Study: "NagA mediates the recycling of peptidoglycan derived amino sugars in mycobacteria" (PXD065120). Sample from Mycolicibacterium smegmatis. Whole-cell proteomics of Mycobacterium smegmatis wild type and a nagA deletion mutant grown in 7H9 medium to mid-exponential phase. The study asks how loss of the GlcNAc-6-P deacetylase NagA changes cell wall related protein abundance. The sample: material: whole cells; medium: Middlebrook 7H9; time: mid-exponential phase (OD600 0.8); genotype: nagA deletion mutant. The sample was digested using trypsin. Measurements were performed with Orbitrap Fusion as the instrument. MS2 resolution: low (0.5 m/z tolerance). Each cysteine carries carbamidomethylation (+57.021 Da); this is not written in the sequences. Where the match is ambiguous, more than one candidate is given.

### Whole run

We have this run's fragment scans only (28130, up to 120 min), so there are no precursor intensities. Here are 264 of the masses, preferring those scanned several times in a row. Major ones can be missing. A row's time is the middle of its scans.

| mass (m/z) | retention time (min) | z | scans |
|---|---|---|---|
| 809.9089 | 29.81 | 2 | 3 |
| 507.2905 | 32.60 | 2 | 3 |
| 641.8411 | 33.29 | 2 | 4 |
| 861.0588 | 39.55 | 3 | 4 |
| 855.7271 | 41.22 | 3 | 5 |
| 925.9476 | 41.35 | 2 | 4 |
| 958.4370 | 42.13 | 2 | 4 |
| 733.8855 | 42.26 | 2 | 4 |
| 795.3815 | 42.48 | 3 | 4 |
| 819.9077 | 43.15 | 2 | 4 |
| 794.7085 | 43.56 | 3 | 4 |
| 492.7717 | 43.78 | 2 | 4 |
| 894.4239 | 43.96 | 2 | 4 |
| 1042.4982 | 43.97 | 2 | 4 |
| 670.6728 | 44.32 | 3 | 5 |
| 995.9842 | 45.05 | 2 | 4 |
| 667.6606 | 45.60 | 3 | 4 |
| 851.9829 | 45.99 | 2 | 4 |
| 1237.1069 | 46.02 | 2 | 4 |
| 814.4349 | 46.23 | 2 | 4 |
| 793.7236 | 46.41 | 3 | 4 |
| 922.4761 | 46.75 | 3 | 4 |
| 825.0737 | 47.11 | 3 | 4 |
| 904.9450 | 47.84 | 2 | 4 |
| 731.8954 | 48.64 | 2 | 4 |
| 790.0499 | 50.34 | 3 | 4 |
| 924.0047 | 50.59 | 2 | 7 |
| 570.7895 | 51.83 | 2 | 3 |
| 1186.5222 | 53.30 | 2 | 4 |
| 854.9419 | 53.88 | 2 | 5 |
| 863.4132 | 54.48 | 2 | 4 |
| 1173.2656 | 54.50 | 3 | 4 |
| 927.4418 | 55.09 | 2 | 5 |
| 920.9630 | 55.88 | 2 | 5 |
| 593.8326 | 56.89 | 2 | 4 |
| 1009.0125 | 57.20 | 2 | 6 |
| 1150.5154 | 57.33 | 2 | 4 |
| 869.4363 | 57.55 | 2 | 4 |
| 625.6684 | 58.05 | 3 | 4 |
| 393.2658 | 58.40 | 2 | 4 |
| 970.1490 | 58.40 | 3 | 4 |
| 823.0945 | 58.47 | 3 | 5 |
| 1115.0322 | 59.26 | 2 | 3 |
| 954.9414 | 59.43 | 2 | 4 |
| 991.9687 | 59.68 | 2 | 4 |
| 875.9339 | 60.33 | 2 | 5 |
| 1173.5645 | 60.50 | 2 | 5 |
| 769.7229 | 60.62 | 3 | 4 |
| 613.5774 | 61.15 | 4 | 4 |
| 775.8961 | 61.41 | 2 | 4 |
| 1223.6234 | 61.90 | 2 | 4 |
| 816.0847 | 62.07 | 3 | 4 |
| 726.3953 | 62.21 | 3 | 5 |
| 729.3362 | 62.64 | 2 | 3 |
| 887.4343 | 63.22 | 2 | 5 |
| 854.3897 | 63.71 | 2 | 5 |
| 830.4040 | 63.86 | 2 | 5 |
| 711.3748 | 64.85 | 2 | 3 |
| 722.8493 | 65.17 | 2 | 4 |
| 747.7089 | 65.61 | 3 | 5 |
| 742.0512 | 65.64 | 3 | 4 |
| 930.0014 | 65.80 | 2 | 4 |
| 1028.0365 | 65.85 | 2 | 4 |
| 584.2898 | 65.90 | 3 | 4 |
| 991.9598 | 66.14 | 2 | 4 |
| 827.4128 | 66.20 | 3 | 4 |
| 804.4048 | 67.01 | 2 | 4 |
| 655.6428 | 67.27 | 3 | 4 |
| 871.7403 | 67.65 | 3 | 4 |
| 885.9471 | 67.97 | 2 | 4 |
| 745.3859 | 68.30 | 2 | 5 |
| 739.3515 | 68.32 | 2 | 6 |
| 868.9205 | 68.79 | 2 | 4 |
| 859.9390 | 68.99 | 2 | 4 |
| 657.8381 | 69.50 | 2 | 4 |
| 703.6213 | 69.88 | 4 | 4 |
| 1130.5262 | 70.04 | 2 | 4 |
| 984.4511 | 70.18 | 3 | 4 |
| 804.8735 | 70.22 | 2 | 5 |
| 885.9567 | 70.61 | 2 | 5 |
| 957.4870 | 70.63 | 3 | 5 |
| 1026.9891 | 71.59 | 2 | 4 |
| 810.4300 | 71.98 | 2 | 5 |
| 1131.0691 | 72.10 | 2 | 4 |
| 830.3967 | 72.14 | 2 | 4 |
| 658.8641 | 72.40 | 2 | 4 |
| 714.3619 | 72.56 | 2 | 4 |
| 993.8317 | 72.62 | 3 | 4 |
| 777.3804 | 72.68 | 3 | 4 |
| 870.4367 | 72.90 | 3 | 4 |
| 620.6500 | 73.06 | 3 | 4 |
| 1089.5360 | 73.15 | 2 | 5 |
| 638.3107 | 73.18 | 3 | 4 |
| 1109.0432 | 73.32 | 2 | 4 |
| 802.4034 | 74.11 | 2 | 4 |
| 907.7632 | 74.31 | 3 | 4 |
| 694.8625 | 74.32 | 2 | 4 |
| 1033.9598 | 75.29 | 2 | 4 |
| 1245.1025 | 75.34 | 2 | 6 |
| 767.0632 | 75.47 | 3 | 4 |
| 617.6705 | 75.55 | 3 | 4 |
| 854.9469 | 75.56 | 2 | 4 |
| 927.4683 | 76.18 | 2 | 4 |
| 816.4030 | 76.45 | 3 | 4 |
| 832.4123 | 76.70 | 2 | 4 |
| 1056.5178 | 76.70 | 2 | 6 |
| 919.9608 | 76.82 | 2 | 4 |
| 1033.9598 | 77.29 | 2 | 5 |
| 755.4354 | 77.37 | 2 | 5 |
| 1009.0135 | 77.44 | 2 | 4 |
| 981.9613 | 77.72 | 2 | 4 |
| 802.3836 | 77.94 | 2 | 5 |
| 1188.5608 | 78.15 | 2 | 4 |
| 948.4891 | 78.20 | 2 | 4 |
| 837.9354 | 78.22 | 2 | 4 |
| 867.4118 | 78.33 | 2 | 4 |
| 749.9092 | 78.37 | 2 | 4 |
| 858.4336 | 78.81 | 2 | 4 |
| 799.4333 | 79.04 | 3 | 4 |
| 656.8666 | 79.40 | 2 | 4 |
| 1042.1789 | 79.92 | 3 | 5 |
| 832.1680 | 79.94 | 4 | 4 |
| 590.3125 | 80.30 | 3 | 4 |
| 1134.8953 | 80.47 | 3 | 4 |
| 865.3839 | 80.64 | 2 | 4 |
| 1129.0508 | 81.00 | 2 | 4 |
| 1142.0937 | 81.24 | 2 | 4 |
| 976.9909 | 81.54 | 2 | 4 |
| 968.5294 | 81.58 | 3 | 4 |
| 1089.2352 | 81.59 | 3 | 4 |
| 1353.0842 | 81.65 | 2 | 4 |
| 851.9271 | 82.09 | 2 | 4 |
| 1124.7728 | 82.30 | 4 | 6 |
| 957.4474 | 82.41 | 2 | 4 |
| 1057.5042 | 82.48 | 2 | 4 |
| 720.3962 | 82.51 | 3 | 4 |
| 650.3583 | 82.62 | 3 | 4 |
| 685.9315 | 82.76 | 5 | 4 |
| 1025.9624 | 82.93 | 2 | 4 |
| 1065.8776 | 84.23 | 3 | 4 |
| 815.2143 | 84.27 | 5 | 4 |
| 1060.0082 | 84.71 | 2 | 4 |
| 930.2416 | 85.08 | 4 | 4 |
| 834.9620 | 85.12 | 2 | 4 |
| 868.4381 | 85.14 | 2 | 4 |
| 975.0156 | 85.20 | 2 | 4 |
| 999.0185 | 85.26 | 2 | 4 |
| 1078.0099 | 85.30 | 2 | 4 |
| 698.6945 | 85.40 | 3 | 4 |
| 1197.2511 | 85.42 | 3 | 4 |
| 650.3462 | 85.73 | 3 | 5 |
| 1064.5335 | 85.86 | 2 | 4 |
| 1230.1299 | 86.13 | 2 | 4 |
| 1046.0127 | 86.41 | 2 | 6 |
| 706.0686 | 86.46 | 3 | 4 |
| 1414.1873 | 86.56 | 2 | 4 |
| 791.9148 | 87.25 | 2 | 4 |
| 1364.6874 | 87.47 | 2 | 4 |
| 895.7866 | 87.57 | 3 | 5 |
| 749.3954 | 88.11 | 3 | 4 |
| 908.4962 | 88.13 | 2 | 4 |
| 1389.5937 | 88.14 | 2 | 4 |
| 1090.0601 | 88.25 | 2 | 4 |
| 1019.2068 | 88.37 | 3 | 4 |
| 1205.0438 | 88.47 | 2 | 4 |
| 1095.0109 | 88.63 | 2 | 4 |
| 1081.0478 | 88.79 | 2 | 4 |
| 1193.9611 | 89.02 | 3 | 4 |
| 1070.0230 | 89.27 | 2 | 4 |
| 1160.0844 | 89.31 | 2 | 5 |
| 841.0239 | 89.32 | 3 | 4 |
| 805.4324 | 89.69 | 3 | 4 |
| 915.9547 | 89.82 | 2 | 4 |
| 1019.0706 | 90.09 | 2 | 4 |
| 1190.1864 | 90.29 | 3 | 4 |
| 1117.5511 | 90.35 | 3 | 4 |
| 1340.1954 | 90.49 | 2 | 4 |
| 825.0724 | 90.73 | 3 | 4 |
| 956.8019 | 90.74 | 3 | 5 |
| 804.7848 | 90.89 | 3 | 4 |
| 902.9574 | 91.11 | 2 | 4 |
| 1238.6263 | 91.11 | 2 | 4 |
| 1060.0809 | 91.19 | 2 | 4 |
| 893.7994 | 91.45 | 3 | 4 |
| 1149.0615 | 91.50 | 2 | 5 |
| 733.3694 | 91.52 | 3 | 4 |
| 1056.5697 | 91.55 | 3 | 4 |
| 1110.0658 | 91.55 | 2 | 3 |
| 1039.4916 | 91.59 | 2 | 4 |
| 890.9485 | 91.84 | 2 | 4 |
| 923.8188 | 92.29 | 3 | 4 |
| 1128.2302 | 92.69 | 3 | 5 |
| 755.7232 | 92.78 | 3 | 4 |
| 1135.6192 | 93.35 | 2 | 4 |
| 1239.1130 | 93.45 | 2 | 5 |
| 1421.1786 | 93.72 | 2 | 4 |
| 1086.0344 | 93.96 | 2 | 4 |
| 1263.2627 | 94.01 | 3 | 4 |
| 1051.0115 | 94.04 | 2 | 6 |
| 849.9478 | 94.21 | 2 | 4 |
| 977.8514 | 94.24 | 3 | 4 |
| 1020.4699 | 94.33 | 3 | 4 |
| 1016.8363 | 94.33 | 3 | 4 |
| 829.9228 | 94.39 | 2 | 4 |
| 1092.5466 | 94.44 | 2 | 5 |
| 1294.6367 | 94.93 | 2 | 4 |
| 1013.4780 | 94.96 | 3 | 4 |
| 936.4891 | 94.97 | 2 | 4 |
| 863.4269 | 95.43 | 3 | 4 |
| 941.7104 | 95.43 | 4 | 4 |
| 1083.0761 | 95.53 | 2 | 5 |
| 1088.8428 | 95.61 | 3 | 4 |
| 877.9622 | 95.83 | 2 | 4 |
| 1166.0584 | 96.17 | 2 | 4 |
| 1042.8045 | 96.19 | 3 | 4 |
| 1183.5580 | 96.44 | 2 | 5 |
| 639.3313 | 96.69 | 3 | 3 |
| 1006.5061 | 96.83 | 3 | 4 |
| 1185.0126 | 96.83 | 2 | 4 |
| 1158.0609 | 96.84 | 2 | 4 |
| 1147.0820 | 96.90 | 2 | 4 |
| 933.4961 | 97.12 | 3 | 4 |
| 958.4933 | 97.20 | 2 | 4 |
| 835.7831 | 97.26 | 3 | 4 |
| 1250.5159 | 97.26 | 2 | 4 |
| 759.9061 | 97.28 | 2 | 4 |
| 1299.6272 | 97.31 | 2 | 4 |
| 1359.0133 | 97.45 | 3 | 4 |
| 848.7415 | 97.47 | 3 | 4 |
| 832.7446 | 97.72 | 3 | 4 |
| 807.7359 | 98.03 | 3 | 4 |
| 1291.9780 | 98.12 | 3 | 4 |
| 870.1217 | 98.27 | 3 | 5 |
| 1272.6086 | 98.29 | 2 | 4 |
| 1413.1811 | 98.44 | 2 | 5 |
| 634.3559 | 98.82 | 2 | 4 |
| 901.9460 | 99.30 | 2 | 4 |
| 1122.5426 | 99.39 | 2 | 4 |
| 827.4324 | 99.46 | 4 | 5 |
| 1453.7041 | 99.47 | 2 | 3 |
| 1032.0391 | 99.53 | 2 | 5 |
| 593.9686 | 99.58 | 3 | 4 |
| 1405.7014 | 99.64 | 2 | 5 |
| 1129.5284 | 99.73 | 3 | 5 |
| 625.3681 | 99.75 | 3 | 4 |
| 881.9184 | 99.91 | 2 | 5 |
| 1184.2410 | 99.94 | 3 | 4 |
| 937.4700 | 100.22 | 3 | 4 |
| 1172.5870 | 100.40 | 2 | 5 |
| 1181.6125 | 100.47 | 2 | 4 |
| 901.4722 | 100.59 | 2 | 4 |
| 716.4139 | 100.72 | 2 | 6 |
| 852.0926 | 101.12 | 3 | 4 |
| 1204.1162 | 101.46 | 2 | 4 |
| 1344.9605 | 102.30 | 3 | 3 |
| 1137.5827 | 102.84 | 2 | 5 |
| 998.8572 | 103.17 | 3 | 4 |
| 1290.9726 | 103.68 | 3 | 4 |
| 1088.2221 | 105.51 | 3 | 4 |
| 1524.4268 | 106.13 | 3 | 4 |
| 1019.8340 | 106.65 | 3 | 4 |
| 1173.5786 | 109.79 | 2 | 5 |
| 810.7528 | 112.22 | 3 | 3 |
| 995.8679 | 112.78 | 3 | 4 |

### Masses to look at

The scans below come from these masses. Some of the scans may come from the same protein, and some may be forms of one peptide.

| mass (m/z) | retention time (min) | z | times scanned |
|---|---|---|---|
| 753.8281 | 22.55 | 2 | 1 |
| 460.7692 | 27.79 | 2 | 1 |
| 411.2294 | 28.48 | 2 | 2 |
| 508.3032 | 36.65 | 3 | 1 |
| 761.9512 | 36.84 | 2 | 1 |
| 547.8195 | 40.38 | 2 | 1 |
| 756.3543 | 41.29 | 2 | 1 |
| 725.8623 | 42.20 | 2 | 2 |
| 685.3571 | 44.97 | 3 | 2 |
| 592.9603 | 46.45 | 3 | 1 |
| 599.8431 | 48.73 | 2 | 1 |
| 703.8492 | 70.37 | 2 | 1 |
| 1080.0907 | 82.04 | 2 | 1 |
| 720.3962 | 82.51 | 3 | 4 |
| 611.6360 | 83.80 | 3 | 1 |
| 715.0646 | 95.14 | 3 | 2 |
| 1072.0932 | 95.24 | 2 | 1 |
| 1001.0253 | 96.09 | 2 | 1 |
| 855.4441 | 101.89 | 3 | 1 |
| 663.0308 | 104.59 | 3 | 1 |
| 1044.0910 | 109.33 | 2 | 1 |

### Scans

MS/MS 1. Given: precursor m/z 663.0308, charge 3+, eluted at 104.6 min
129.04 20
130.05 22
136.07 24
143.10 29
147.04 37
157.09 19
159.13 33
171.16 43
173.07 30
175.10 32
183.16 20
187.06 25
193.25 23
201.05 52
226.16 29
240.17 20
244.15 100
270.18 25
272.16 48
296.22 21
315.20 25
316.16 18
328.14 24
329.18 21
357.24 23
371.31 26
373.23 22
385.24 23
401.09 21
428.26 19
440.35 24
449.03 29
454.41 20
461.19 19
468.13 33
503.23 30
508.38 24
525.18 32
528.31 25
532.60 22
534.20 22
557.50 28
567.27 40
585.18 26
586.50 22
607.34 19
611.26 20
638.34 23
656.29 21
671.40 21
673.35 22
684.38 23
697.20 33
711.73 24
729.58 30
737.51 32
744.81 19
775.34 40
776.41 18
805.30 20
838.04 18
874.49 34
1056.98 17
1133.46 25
Fragment ions:
y1 +K	147.04
y2 +P	244.15
y3 +A	315.20
y7	775.34
y8 +V	874.49
y11 +TGT	1133.46
y11 2+	567.27
b2 +VG	157.09
b3 +D	272.16
b4 +I	385.24
b6 +TV	585.18
b7 +V	684.38
b12 2+	557.50
y1-NH3	130.05
y2-H2O	226.16
b5-H2O	468.13
a2 or y1-H2O	129.04
y7 13C	776.41
Putative peptide: VGDITVVAVTGTVDMLTAPK (secure, 99%)

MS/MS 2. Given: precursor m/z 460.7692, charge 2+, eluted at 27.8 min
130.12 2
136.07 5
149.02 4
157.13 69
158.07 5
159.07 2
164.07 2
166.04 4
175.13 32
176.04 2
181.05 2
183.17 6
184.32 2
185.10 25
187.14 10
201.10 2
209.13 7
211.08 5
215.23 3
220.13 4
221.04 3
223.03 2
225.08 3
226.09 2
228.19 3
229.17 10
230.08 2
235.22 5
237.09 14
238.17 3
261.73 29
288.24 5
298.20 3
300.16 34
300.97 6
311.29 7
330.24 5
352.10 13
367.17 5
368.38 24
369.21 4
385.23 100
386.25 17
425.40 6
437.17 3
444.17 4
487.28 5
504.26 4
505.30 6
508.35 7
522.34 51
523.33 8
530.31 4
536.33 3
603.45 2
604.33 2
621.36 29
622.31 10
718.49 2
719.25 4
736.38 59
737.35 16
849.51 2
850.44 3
Fragment ions: nothing assigned
Putative peptide: not identified

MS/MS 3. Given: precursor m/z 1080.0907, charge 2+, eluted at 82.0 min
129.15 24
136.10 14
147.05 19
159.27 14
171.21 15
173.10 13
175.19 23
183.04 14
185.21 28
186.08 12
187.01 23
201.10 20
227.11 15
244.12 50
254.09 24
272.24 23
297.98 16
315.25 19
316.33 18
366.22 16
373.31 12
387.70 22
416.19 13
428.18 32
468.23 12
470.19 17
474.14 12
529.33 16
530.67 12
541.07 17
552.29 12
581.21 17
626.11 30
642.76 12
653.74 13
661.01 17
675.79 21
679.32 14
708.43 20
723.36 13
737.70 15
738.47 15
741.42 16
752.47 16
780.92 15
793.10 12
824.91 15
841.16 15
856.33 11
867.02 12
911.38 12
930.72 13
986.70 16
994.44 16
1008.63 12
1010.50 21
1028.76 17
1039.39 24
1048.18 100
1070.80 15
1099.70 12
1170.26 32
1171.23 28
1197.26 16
Compared with scan 1, this peptide measures about 172.10 Da heavier. Shared peaks include that scan's y1, y2 and y3.
Fragment ions:
y1 +K	147.05
y2 +P	244.12
y3 +A	315.25
y4 +T	416.19
y5 +L	529.33
b4	428.18
b7 +ITV	741.42
b9 +VA	911.38
b10 +V	1010.50
y2-NH3	227.11
b7-H2O	723.36
a1 or y1-H2O	129.15
Putative peptide: RVGDITVVAVTGTVDM[Oxidation]LTAPK (secure, 99%)

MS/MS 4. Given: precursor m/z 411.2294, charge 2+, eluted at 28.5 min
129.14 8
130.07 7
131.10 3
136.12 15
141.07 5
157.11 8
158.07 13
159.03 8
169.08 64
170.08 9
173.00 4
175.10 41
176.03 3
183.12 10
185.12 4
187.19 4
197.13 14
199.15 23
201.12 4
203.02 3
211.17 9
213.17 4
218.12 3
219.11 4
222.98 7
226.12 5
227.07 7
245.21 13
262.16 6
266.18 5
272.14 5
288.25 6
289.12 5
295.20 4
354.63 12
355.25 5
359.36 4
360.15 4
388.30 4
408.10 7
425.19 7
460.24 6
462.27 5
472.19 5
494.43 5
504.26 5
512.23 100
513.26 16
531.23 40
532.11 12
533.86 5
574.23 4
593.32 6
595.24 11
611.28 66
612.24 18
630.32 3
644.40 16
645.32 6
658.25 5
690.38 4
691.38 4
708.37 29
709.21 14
Fragment ions:
y1 +R	175.10
y2 +S	262.16
y3 +Y	425.19
y4 +S	512.23
y5 +V	611.28
y6 +P	708.37
y6 2+	354.63
b2 +LP	211.17
y1-H2O	157.11
y1-NH3	158.07
y2-NH3	245.21
y5-H2O	593.32
y6-H2O	690.38
a2	183.12
Y immonium	136.12
y4 13C	513.26
y5 13C	612.24
y6 13C	709.21
Putative peptide: LPVSYSR (secure, 99%)

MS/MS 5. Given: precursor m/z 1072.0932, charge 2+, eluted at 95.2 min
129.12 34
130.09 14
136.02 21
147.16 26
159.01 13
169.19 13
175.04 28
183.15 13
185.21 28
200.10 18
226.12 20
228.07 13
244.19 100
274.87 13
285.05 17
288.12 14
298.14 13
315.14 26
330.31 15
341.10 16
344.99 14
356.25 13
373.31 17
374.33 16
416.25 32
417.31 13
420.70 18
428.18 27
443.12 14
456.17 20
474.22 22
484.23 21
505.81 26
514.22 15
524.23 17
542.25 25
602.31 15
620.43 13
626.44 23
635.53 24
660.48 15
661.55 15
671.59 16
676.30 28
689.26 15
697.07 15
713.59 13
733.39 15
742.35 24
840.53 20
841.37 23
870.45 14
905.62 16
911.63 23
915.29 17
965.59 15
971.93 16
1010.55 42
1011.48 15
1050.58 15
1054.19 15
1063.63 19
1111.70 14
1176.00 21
Relative to scan 3, the neutral mass is about 15.99 Da lighter. The peaks in common include that scan's b4, b9, b10, y1, y2, y3 and y4.
Fragment ions:
y1 +K	147.16
y2 +P	244.19
y3 +A	315.14
y4 +T	416.25
y6 +ML	660.48
b4	428.18
b8	840.53
b9 +A	911.63
b10 +V	1010.55
b11 +T	1111.70
y2-H2O	226.12
y3-NH3	298.14
b5-NH3	524.23
a1 or y1-H2O	129.12
b10 13C	1011.48
Putative peptide: RVGDITVVAVTGTVDMLTAPK (secure, 99%)

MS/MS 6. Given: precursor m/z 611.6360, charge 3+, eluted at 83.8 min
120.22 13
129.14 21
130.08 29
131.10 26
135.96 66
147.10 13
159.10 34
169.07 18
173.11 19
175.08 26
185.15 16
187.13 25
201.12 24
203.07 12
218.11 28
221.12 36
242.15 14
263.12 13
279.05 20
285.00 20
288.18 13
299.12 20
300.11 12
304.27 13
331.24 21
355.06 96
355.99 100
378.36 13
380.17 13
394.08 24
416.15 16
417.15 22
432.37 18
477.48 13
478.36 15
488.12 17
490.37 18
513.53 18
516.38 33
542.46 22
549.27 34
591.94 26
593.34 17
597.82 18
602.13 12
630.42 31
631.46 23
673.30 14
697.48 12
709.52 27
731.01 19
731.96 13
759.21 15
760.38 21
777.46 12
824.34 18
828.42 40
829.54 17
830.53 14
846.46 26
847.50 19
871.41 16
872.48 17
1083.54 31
Fragment ions:
y1 +R	175.08
y4 +GWM	549.27
y9	1083.54
y9 2+	542.46
y10 2+ +V	591.94
y11 2+ +Y	673.30
y12 2+ +D	731.01
b2 +IQ	242.15
b4 +MD	488.12
y2-H2O	288.18
b3-H2O	355.06
Y immonium	135.96
W immonium	159.10
Putative peptide: IQMDYVGLNHLGWMR (secure, 99%)

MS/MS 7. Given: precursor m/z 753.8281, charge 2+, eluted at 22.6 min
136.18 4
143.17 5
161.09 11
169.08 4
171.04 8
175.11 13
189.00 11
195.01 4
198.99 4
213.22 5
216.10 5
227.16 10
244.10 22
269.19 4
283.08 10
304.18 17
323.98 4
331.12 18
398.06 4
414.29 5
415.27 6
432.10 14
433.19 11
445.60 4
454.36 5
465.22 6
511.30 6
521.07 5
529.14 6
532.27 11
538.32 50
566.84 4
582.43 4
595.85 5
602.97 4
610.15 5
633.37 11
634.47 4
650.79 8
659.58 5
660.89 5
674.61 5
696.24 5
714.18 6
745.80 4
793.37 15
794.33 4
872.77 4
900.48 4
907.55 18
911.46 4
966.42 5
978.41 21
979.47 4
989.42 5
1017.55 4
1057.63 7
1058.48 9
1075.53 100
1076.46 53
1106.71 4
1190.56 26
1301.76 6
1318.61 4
Fragment ions:
y1 +R	175.11
y2 +E	304.18
y3 +E	433.19
y4 +V	532.27
y5 +T	633.37
y6 +C	793.37
y7 +N	907.55
y7 2+	454.36
y8 +A	978.41
y9 +P	1075.53
y9 2+	538.32
y10 +D	1190.56
y10 2+	595.85
y11 +Q	1318.61
b2 +TS	189.00
b4 +QD	432.10
b5 +P	529.14
b7 +AN	714.18
y9-NH3	1058.48
b2-H2O	171.04
b4-H2O	414.29
b5-H2O	511.30
b7-H2O	696.24
a2	161.09
y5 13C	634.47
y6 13C	794.33
y8 13C	979.47
y9 13C	1076.46
Putative peptide: TSQDPANCTVEER (secure, 99%)

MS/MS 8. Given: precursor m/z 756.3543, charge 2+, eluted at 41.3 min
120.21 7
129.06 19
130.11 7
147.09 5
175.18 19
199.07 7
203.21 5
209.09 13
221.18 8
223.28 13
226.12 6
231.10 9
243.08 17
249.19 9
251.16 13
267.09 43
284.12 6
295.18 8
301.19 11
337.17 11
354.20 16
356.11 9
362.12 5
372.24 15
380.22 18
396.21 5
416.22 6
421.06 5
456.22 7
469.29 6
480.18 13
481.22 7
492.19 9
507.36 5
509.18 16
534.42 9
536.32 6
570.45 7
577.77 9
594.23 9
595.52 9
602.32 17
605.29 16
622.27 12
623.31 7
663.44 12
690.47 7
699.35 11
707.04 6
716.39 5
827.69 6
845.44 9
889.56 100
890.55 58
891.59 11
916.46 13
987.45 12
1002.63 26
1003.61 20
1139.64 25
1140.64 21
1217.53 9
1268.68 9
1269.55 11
Fragment ions:
y1 +K	147.09
y6	602.32
y7 +N	716.39
y8 +E	845.44
y9 +A	916.46
y10 +A	987.45
y12 +TE	1217.53
b2 +FF	295.18
b3 +T	396.21
y1-H2O	129.06
y4-H2O	372.24
y7-NH3	699.35
b4-H2O	507.36
a2	267.09
Putative peptide: FFTEAAENPDTAAK (secure, 99%)

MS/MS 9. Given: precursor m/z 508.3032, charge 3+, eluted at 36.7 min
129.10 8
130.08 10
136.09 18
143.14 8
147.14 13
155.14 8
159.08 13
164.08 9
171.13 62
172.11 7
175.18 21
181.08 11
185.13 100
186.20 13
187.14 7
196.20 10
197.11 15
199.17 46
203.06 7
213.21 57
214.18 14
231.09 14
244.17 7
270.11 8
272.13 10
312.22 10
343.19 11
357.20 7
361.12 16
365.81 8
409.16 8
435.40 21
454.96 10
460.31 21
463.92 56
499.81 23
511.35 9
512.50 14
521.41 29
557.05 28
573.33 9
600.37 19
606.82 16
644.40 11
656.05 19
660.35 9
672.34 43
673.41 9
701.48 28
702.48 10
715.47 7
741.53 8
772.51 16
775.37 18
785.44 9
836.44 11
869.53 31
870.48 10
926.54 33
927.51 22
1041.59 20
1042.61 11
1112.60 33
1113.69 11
Fragment ions:
y1 +K	147.14
y3 +PL	357.20
y5 +SR	600.37
y6 +T	701.48
y7 +A	772.51
y8 +P	869.53
y8 2+	435.40
y9 +G	926.54
y9 2+	463.92
y10 +D	1041.59
y10 2+	521.41
y11 +A	1112.60
y11 2+	557.05
y12 2+ +V	606.82
y13 2+ +V	656.05
b2 +LV	213.21
b3 +V	312.22
y1-H2O	129.10
y1-NH3	130.08
y9-H2O 2+	454.96
a2	185.13
y6 13C	702.48
y8 13C	870.48
y9 13C	927.51
y10 13C	1042.61
y11 13C	1113.69
Putative peptide: LVVVADGPATSRPLK (secure, 99%)

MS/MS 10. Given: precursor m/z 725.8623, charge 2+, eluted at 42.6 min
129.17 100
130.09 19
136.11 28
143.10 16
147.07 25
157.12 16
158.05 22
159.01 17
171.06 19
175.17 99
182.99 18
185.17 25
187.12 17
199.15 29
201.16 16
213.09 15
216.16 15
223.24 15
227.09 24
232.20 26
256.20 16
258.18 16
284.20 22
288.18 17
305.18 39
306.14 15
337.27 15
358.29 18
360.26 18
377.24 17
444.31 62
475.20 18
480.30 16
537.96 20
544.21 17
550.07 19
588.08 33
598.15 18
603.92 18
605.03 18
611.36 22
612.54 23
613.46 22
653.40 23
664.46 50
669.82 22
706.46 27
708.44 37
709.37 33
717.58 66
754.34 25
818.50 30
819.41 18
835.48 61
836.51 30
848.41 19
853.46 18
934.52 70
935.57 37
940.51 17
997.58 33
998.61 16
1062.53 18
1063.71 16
Fragment ions:
y1 +R	175.17
y5	653.40
y6 +T	754.34
y7 +V	853.46
y8 +S	940.51
y9 +G	997.58
y11 2+ +PE	612.54
b2 +AV	171.06
b7	598.15
y1-H2O	157.12
y1-NH3	158.05
y2-H2O	256.20
a2	143.10
Y immonium	136.11
y9 13C	998.61
Putative peptide: AVGPEGSVTSYEVR (secure, 98%)

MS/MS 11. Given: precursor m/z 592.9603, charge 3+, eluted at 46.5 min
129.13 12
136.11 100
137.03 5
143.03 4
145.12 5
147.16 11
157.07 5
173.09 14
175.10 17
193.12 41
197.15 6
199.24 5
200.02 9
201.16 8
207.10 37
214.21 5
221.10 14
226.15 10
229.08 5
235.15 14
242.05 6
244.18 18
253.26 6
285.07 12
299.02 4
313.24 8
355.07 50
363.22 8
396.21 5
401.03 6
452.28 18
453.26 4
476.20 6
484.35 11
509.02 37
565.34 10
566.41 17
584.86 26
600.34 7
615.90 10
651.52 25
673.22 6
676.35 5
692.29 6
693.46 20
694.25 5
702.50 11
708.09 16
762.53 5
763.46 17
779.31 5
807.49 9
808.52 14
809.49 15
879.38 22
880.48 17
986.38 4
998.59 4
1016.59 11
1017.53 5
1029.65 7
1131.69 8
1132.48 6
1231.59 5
Fragment ions:
y1 +R	175.10
y4 +GGY	452.28
y5 +L	565.34
y6 +Q	693.46
y7 +D	808.52
y8 +A	879.38
y9 +H	1016.59
y9 2+	509.02
y10 +D	1131.69
y10 2+	566.41
y11 2+ +V	615.90
y12 2+ +A	651.52
y13 2+ +L	708.09
y15 2+ +AQ	807.49
b2 +YA	235.15
b3 +Q	363.22
b4 +L	476.20
y1-H2O	157.07
y6-NH3	676.35
y9-H2O	998.59
a2	207.10
Y immonium	136.11
y4 13C	453.26
y9 13C	1017.53
Putative peptide: YAQLAVDHADQLGGYR (secure, 99%)

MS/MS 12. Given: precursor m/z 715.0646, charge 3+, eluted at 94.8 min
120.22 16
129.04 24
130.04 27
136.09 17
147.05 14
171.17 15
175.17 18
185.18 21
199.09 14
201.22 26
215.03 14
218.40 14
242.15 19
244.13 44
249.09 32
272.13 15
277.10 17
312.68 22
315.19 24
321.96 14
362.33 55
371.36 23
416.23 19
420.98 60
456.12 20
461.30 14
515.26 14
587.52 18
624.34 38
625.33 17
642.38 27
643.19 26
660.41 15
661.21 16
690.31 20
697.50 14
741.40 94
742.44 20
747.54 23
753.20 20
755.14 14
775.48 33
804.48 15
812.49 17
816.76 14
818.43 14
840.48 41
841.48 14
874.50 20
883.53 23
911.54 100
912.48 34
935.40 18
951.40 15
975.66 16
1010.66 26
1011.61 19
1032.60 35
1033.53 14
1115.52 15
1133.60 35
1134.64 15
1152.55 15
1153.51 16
The same neutral mass as scan 5, in a different charge state and at about the same time. The peaks in common include that scan's b8, b9, b10, y1, y2, y3, y4 and y6.
Fragment ions:
y1 +K	147.05
y2 +P	244.13
y3 +A	315.19
y4 +T	416.23
y6 +ML	660.41
y7 +D	775.48
y8 +V	874.50
y9 +T	975.66
y10 +G	1032.60
y11 +T	1133.60
b6	642.38
b7 +V	741.40
b7 2+	371.36
b8 +V	840.48
b8 2+	420.98
b9 +A	911.54
b10 +V	1010.66
b6-H2O	624.34
a8	812.49
a9	883.53
b8 13C	841.48
b9 13C	912.48
b10 13C	1011.61
y10 13C	1033.53
y11 13C	1134.64
Putative peptide: RVGDITVVAVTGTVDMLTAPK (secure, 99%)

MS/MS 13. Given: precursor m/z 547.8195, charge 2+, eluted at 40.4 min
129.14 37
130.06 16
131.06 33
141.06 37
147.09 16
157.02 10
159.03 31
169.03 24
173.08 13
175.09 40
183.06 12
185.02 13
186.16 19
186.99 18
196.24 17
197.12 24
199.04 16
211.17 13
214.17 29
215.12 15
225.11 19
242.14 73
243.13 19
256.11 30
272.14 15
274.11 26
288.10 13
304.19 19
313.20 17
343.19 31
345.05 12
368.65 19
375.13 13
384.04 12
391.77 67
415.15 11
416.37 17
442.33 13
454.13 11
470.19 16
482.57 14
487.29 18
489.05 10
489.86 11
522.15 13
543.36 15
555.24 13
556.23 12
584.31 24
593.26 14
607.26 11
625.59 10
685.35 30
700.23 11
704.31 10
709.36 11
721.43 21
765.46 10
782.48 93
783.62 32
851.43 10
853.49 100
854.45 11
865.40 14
Fragment ions:
y1 +R	175.09
y6	685.35
y7 +P	782.48
y7 2+	391.77
y8 +A	853.49
b2 +IQ	242.14
b3 +A	313.20
y7-NH3	765.46
b2-NH3	225.11
a2	214.17
y6 2+ or y3-H2O	343.19
y7 13C	783.62
y8 13C	854.45
Putative peptide: IQAPPNLVSR (probable, 90%)

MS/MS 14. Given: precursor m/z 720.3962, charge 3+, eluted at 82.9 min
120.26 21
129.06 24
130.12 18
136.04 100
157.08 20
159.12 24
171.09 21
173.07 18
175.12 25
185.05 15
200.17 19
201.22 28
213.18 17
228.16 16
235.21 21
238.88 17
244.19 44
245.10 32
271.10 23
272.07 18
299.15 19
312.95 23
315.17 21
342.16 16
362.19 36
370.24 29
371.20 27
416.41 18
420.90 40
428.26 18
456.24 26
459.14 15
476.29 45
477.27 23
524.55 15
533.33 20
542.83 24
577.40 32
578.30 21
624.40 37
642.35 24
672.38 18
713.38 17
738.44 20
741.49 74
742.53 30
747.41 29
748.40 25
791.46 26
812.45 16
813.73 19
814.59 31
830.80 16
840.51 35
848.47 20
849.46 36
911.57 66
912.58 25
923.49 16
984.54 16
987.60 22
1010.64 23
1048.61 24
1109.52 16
Same neutral mass as scan 3, at another charge. The peaks in common include scan 3's b4, b7, b9, b10, y2, y3 and y4.
Fragment ions:
y2 +PK	244.19
y3 +A	315.17
y4 +T	416.41
y7 +DM[Oxidation]L	791.46
y10 +GTV	1048.61
b3 2+ +RVG	157.08
b4 +D	428.26
b5 2+ +I	271.10
b6 +T	642.35
b7 +V	741.49
b8 +V	840.51
b8 2+	420.90
b9 +A	911.57
b9 2+	456.24
b10 +V	1010.64
b6-H2O	624.40
a2	228.16
b9 13C	912.58
Putative peptide: RVGDITVVAVTGTVDM[Oxidation]LTAPK (secure, 99%)

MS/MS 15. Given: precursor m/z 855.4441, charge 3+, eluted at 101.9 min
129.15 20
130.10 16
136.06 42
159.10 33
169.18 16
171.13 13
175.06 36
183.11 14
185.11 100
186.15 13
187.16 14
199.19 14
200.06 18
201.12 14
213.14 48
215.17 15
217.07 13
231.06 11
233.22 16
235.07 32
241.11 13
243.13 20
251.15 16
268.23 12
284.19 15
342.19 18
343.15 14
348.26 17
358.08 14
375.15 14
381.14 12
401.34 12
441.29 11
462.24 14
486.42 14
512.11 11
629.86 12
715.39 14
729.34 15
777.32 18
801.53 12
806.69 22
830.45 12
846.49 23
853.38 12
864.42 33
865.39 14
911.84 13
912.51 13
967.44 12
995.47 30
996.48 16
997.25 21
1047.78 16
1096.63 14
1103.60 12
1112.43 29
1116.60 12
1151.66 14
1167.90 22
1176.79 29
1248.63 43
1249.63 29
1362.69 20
Fragment ions:
y1 +R	175.06
y3 +LS	375.15
y6 +WSE	777.32
y7 +S	864.42
y8 +M	995.47
y10 +GV	1151.66
y11 +P	1248.63
y12 +N	1362.69
y16 2+	911.84
y18 2+ +GL	997.25
y19 2+ +T	1047.78
y21 2+ +EE	1176.79
b2 +VL	213.14
b3 +E	342.19
a2	185.11
y15-H2O 2+ or y7-H2O	846.49
W immonium	159.10
y7 13C	865.39
y8 13C	996.48
y11 13C	1249.63
Putative peptide: VLEETGLLPHLNPGVMSWSELSR (secure, 99%)

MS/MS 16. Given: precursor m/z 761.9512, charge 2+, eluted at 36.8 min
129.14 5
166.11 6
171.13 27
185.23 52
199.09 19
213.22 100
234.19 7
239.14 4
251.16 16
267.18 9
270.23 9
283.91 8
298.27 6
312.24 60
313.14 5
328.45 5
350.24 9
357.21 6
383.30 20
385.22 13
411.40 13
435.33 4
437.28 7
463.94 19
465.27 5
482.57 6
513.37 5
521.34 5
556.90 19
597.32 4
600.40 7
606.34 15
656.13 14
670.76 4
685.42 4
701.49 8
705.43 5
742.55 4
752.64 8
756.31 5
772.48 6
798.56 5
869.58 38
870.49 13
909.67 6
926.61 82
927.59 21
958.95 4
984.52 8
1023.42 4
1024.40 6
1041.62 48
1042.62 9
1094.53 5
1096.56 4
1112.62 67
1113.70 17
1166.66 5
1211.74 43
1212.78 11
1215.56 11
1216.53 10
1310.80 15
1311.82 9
Same neutral mass as scan 9, in a different charge state and at about the same time. Shared peaks include scan 9's y9, y9 2+, y10, y10 2+, y11, y11 2+, y12 2+ and y13 2+.
Fragment ions:
y3 +PLK	357.21
y4 +R	513.37
y5 +S	600.40
y6 +T	701.49
y7 +A	772.48
y8 +P	869.58
y8 2+	435.33
y9 +G	926.61
y9 2+	463.94
y10 +D	1041.62
y10 2+	521.34
y11 +A	1112.62
y11 2+	556.90
y12 +V	1211.74
y12 2+	606.34
y13 +V	1310.80
y13 2+	656.13
y14 2+ +V	705.43
b2 +LV	213.22
b3 +V	312.24
b4 +V	411.40
b6 +AD	597.32
b12	1166.66
y1-H2O	129.14
y9-NH3	909.67
a2	185.23
a4	383.30
y8 13C	870.49
y9 13C	927.59
y10 13C	1042.62
y11 13C	1113.70
y12 13C	1212.78
y13 13C	1311.82
Putative peptide: LVVVADGPATSRPLK (secure, 99%)

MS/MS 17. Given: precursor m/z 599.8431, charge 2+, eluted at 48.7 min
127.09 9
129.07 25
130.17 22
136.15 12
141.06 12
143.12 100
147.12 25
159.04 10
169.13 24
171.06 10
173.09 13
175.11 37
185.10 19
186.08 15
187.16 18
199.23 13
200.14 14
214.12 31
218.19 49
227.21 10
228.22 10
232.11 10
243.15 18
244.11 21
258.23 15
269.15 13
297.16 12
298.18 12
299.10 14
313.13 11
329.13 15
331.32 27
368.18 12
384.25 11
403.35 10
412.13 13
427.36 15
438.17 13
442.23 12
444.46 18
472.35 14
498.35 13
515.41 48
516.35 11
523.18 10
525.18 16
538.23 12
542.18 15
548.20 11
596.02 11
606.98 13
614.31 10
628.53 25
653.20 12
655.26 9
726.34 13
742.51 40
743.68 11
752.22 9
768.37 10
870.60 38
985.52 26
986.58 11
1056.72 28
Fragment ions:
y1 +K	147.12
y2 +A	218.19
y3 +I	331.32
y4 +L	444.46
y5 +A	515.41
y6 +I	628.53
y7 +N	742.51
y9 +GA	870.60
y10 +D	985.52
y11 +A	1056.72
b2 +AA	143.12
b3 +A	214.12
b4 +D	329.13
y2-H2O	200.14
y4-NH3	427.36
y5-NH3	498.35
b5-H2O	368.18
y5 13C	516.35
y7 13C	743.68
y10 13C	986.58
Putative peptide: AAADGANIALIAK (secure, 99%)

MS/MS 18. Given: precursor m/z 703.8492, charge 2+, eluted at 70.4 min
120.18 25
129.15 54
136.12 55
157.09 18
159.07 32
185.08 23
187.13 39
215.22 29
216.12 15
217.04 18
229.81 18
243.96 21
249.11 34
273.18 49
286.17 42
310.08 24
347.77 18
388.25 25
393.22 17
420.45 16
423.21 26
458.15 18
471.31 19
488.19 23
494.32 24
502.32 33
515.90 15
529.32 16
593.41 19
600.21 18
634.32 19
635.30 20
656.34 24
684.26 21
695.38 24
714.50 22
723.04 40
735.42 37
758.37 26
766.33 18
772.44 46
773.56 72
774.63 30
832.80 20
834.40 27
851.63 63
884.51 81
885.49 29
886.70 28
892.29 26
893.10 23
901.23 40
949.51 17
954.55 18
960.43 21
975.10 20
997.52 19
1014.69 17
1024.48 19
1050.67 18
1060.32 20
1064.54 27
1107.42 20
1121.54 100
Fragment ions:
y3 +VNR	388.25
y5 +FV	634.32
y6 +T	735.42
y7 +V	834.40
y8 +D	949.51
y9 +D	1064.54
y10 +G	1121.54
b2 +DA	187.13
b3 +V	286.17
b5 +GD	458.15
y1-H2O	157.09
a2	159.07
F immonium	120.18
Putative peptide: DAVGDDVTFVVNR (secure, 99%)

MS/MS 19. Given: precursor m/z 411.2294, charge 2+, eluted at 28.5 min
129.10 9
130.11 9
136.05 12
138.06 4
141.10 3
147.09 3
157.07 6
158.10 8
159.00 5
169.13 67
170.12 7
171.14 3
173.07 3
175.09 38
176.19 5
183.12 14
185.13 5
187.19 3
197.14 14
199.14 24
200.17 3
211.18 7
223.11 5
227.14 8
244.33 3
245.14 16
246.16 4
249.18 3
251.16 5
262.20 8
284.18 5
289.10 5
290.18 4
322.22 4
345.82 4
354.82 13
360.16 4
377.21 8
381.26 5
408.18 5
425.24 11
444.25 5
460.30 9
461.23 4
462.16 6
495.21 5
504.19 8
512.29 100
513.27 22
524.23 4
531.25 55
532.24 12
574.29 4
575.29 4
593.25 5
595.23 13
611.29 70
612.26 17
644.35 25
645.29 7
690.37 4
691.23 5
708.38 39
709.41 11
The same precursor as scan 4 and at about the same time. Recurring here: scan 4's b2, y1, y2, y3, y4, y5, y6 and y6 2+.
Fragment ions:
y1 +R	175.09
y2 +S	262.20
y3 +Y	425.24
y4 +S	512.29
y5 +V	611.29
y6 +P	708.38
y6 2+	354.82
b2 +LP	211.18
y1-NH3	158.10
y2-NH3	245.14
y3-NH3	408.18
y4-NH3	495.21
y5-H2O	593.25
y6-H2O	690.37
a2	183.12
Y immonium	136.05
y4 13C	513.27
y5 13C	612.26
y6 13C	709.41
Putative peptide: LPVSYSR (secure, 99%)

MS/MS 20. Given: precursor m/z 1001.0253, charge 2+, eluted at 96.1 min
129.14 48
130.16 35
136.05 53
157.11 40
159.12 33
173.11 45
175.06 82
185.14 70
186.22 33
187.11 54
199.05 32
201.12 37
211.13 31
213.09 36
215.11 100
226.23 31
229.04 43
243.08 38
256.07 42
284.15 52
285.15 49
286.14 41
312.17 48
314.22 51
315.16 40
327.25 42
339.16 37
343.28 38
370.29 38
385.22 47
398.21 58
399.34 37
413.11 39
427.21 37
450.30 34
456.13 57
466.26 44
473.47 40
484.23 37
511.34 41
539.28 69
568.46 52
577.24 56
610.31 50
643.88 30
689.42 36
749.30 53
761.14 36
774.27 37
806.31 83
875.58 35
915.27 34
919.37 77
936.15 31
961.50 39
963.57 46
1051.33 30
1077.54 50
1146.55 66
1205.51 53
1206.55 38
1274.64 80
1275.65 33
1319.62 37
Fragment ions:
y1 +R	175.06
y5	577.24
y7 +GD	749.30
y8 +G	806.31
y9 +L	919.37
y11 +NL	1146.55
y12 +Q	1274.64
b2 +TL	215.11
b3 +V	314.22
b4 +A	385.22
y1-H2O	157.11
b6-H2O	539.28
b7-H2O	610.31
a2	187.11
y12 13C	1275.65
Putative peptide: TLVATAAVQNLLGGDEAMAR (secure, 99%)

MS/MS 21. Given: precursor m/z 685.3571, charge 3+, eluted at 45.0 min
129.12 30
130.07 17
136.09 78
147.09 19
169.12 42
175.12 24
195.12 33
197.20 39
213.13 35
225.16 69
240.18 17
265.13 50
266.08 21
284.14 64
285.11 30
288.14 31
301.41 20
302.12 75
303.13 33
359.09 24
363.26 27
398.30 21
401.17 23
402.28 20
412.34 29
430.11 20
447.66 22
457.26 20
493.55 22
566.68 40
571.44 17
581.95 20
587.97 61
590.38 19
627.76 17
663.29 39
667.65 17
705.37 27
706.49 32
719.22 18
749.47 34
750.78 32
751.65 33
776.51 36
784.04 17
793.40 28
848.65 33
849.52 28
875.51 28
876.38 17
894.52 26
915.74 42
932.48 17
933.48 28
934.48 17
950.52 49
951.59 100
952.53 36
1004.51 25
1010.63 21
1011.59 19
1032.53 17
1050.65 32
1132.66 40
Fragment ions:
y1 +R	175.12
y5	663.29
y6 +I	776.51
y7 +V	875.51
y8 +E	1004.51
y9 +Q	1132.66
y9 2+	566.68
y11 3+ +HV	457.26
y15 2+	915.74
b2 +SH	225.16
b7 2+	412.34
b9 +VQ	1050.65
b10 2+ +E	590.38
b9-H2O	1032.53
a2	197.20
y7 13C	876.38
Putative peptide: SHKEFGHVQEVIVQNFR (secure, 99%)

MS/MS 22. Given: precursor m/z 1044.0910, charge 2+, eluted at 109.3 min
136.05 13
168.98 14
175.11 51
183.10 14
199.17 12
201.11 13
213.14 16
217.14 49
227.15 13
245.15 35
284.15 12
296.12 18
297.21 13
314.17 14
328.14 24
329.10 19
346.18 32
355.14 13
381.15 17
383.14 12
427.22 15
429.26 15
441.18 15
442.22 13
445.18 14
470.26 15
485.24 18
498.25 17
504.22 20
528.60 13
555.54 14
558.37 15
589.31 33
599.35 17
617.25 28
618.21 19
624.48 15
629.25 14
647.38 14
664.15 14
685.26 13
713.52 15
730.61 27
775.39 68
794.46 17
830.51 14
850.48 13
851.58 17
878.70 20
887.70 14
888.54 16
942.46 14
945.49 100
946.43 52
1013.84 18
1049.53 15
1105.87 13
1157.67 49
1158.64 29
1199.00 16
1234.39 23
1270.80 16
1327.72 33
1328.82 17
Fragment ions:
y1 +R	175.11
y5	589.31
y7 +GE	775.39
y8 +I	888.54
y9 +G	945.49
y11 +LV	1157.67
y12 +L	1270.80
y13 +G	1327.72
y17 2+	887.70
b2 +LS	201.11
b3 +I	314.17
b5 +PF	558.37
y4-H2O	470.26
b2-H2O	183.10
b3-H2O	296.12
y9 13C	946.43
y11 13C	1158.64
y13 13C	1328.82
Putative peptide: LSIPFTTGLLVGIGETLAER (secure, 99%)

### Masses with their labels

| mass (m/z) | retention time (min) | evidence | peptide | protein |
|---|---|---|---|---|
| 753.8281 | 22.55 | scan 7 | TSQDPANCTVEER | Anti-sigma factor antagonist (A0R5B0) |
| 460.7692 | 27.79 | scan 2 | no label | - |
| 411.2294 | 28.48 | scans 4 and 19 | LPVSYSR | FO synthase (A0R2I4) |
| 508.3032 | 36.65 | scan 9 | LVVVADGPATSRPLK | Anti-sigma factor antagonist (A0R5B0) |
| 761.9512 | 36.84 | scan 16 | LVVVADGPATSRPLK | Anti-sigma factor antagonist (A0R5B0) |
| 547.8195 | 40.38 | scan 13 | IQAPPNLVSR | FO synthase (A0R2I4) |
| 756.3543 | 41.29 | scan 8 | FFTEAAENPDTAAK | Glucosidase (A0QPS6) |
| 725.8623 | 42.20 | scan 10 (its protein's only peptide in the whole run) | AVGPEGSVTSYEVR | tRNA (adenine(58)-N(1))-methyltransferase TrmI (A0QZ58) (rests on one peptide) |
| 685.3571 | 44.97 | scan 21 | SHKEFGHVQEVIVQNFR | FO synthase (A0R2I4) |
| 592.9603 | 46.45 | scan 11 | YAQLAVDHADQLGGYR | mshB |
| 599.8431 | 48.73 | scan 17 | AAADGANIALIAK | Short chain dehydrogenase (A0QTM2) |
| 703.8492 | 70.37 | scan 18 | DAVGDDVTFVVNR | FO synthase (A0R2I4) |
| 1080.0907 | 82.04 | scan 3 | RVGDITVVAVTGTVDM[Oxidation]LTAPK | Anti-sigma factor antagonist (A0R5B0) |
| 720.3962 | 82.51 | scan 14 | RVGDITVVAVTGTVDM[Oxidation]LTAPK | Anti-sigma factor antagonist (A0R5B0) |
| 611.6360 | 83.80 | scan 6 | IQMDYVGLNHLGWMR | Glucosidase (A0QPS6) |
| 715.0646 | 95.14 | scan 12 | RVGDITVVAVTGTVDMLTAPK | Anti-sigma factor antagonist (A0R5B0) |
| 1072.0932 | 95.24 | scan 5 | RVGDITVVAVTGTVDMLTAPK | Anti-sigma factor antagonist (A0R5B0) |
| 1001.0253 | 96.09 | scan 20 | TLVATAAVQNLLGGDEAMAR | Short chain dehydrogenase (A0QTM2) |
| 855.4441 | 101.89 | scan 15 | VLEETGLLPHLNPGVMSWSELSR | FO synthase (A0R2I4) |
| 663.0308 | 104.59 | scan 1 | VGDITVVAVTGTVDMLTAPK | Anti-sigma factor antagonist (A0R5B0) |
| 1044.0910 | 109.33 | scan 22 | LSIPFTTGLLVGIGETLAER | FO synthase (A0R2I4) |

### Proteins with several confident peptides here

- Scans 1, 3, 5, 7, 9, 12, 14 and 16: 4 peptides of Anti-sigma factor antagonist (MSMEG_6127, A0R5B0). These scans cover residues 2-35 and 82-96 of its 119 residues.
- Scans 4, 13, 15, 18, 19, 21 and 22: 6 peptides of FO synthase (MSMEG_5126, A0R2I4). These scans cover residues 99-105, 198-220, 268-287, 297-313, 348-357 and 556-568 of its 874 residues.
- Scans 6 and 8: 2 peptides of Glucosidase (MSMEG_0502, A0QPS6). These scans cover residues 186-200 and 276-289 of its 458 residues.
- Scans 17 and 20: 2 peptides of Short chain dehydrogenase (MSMEG_1894, A0QTM2). These scans cover residues 31-43 and 200-219 of its 288 residues.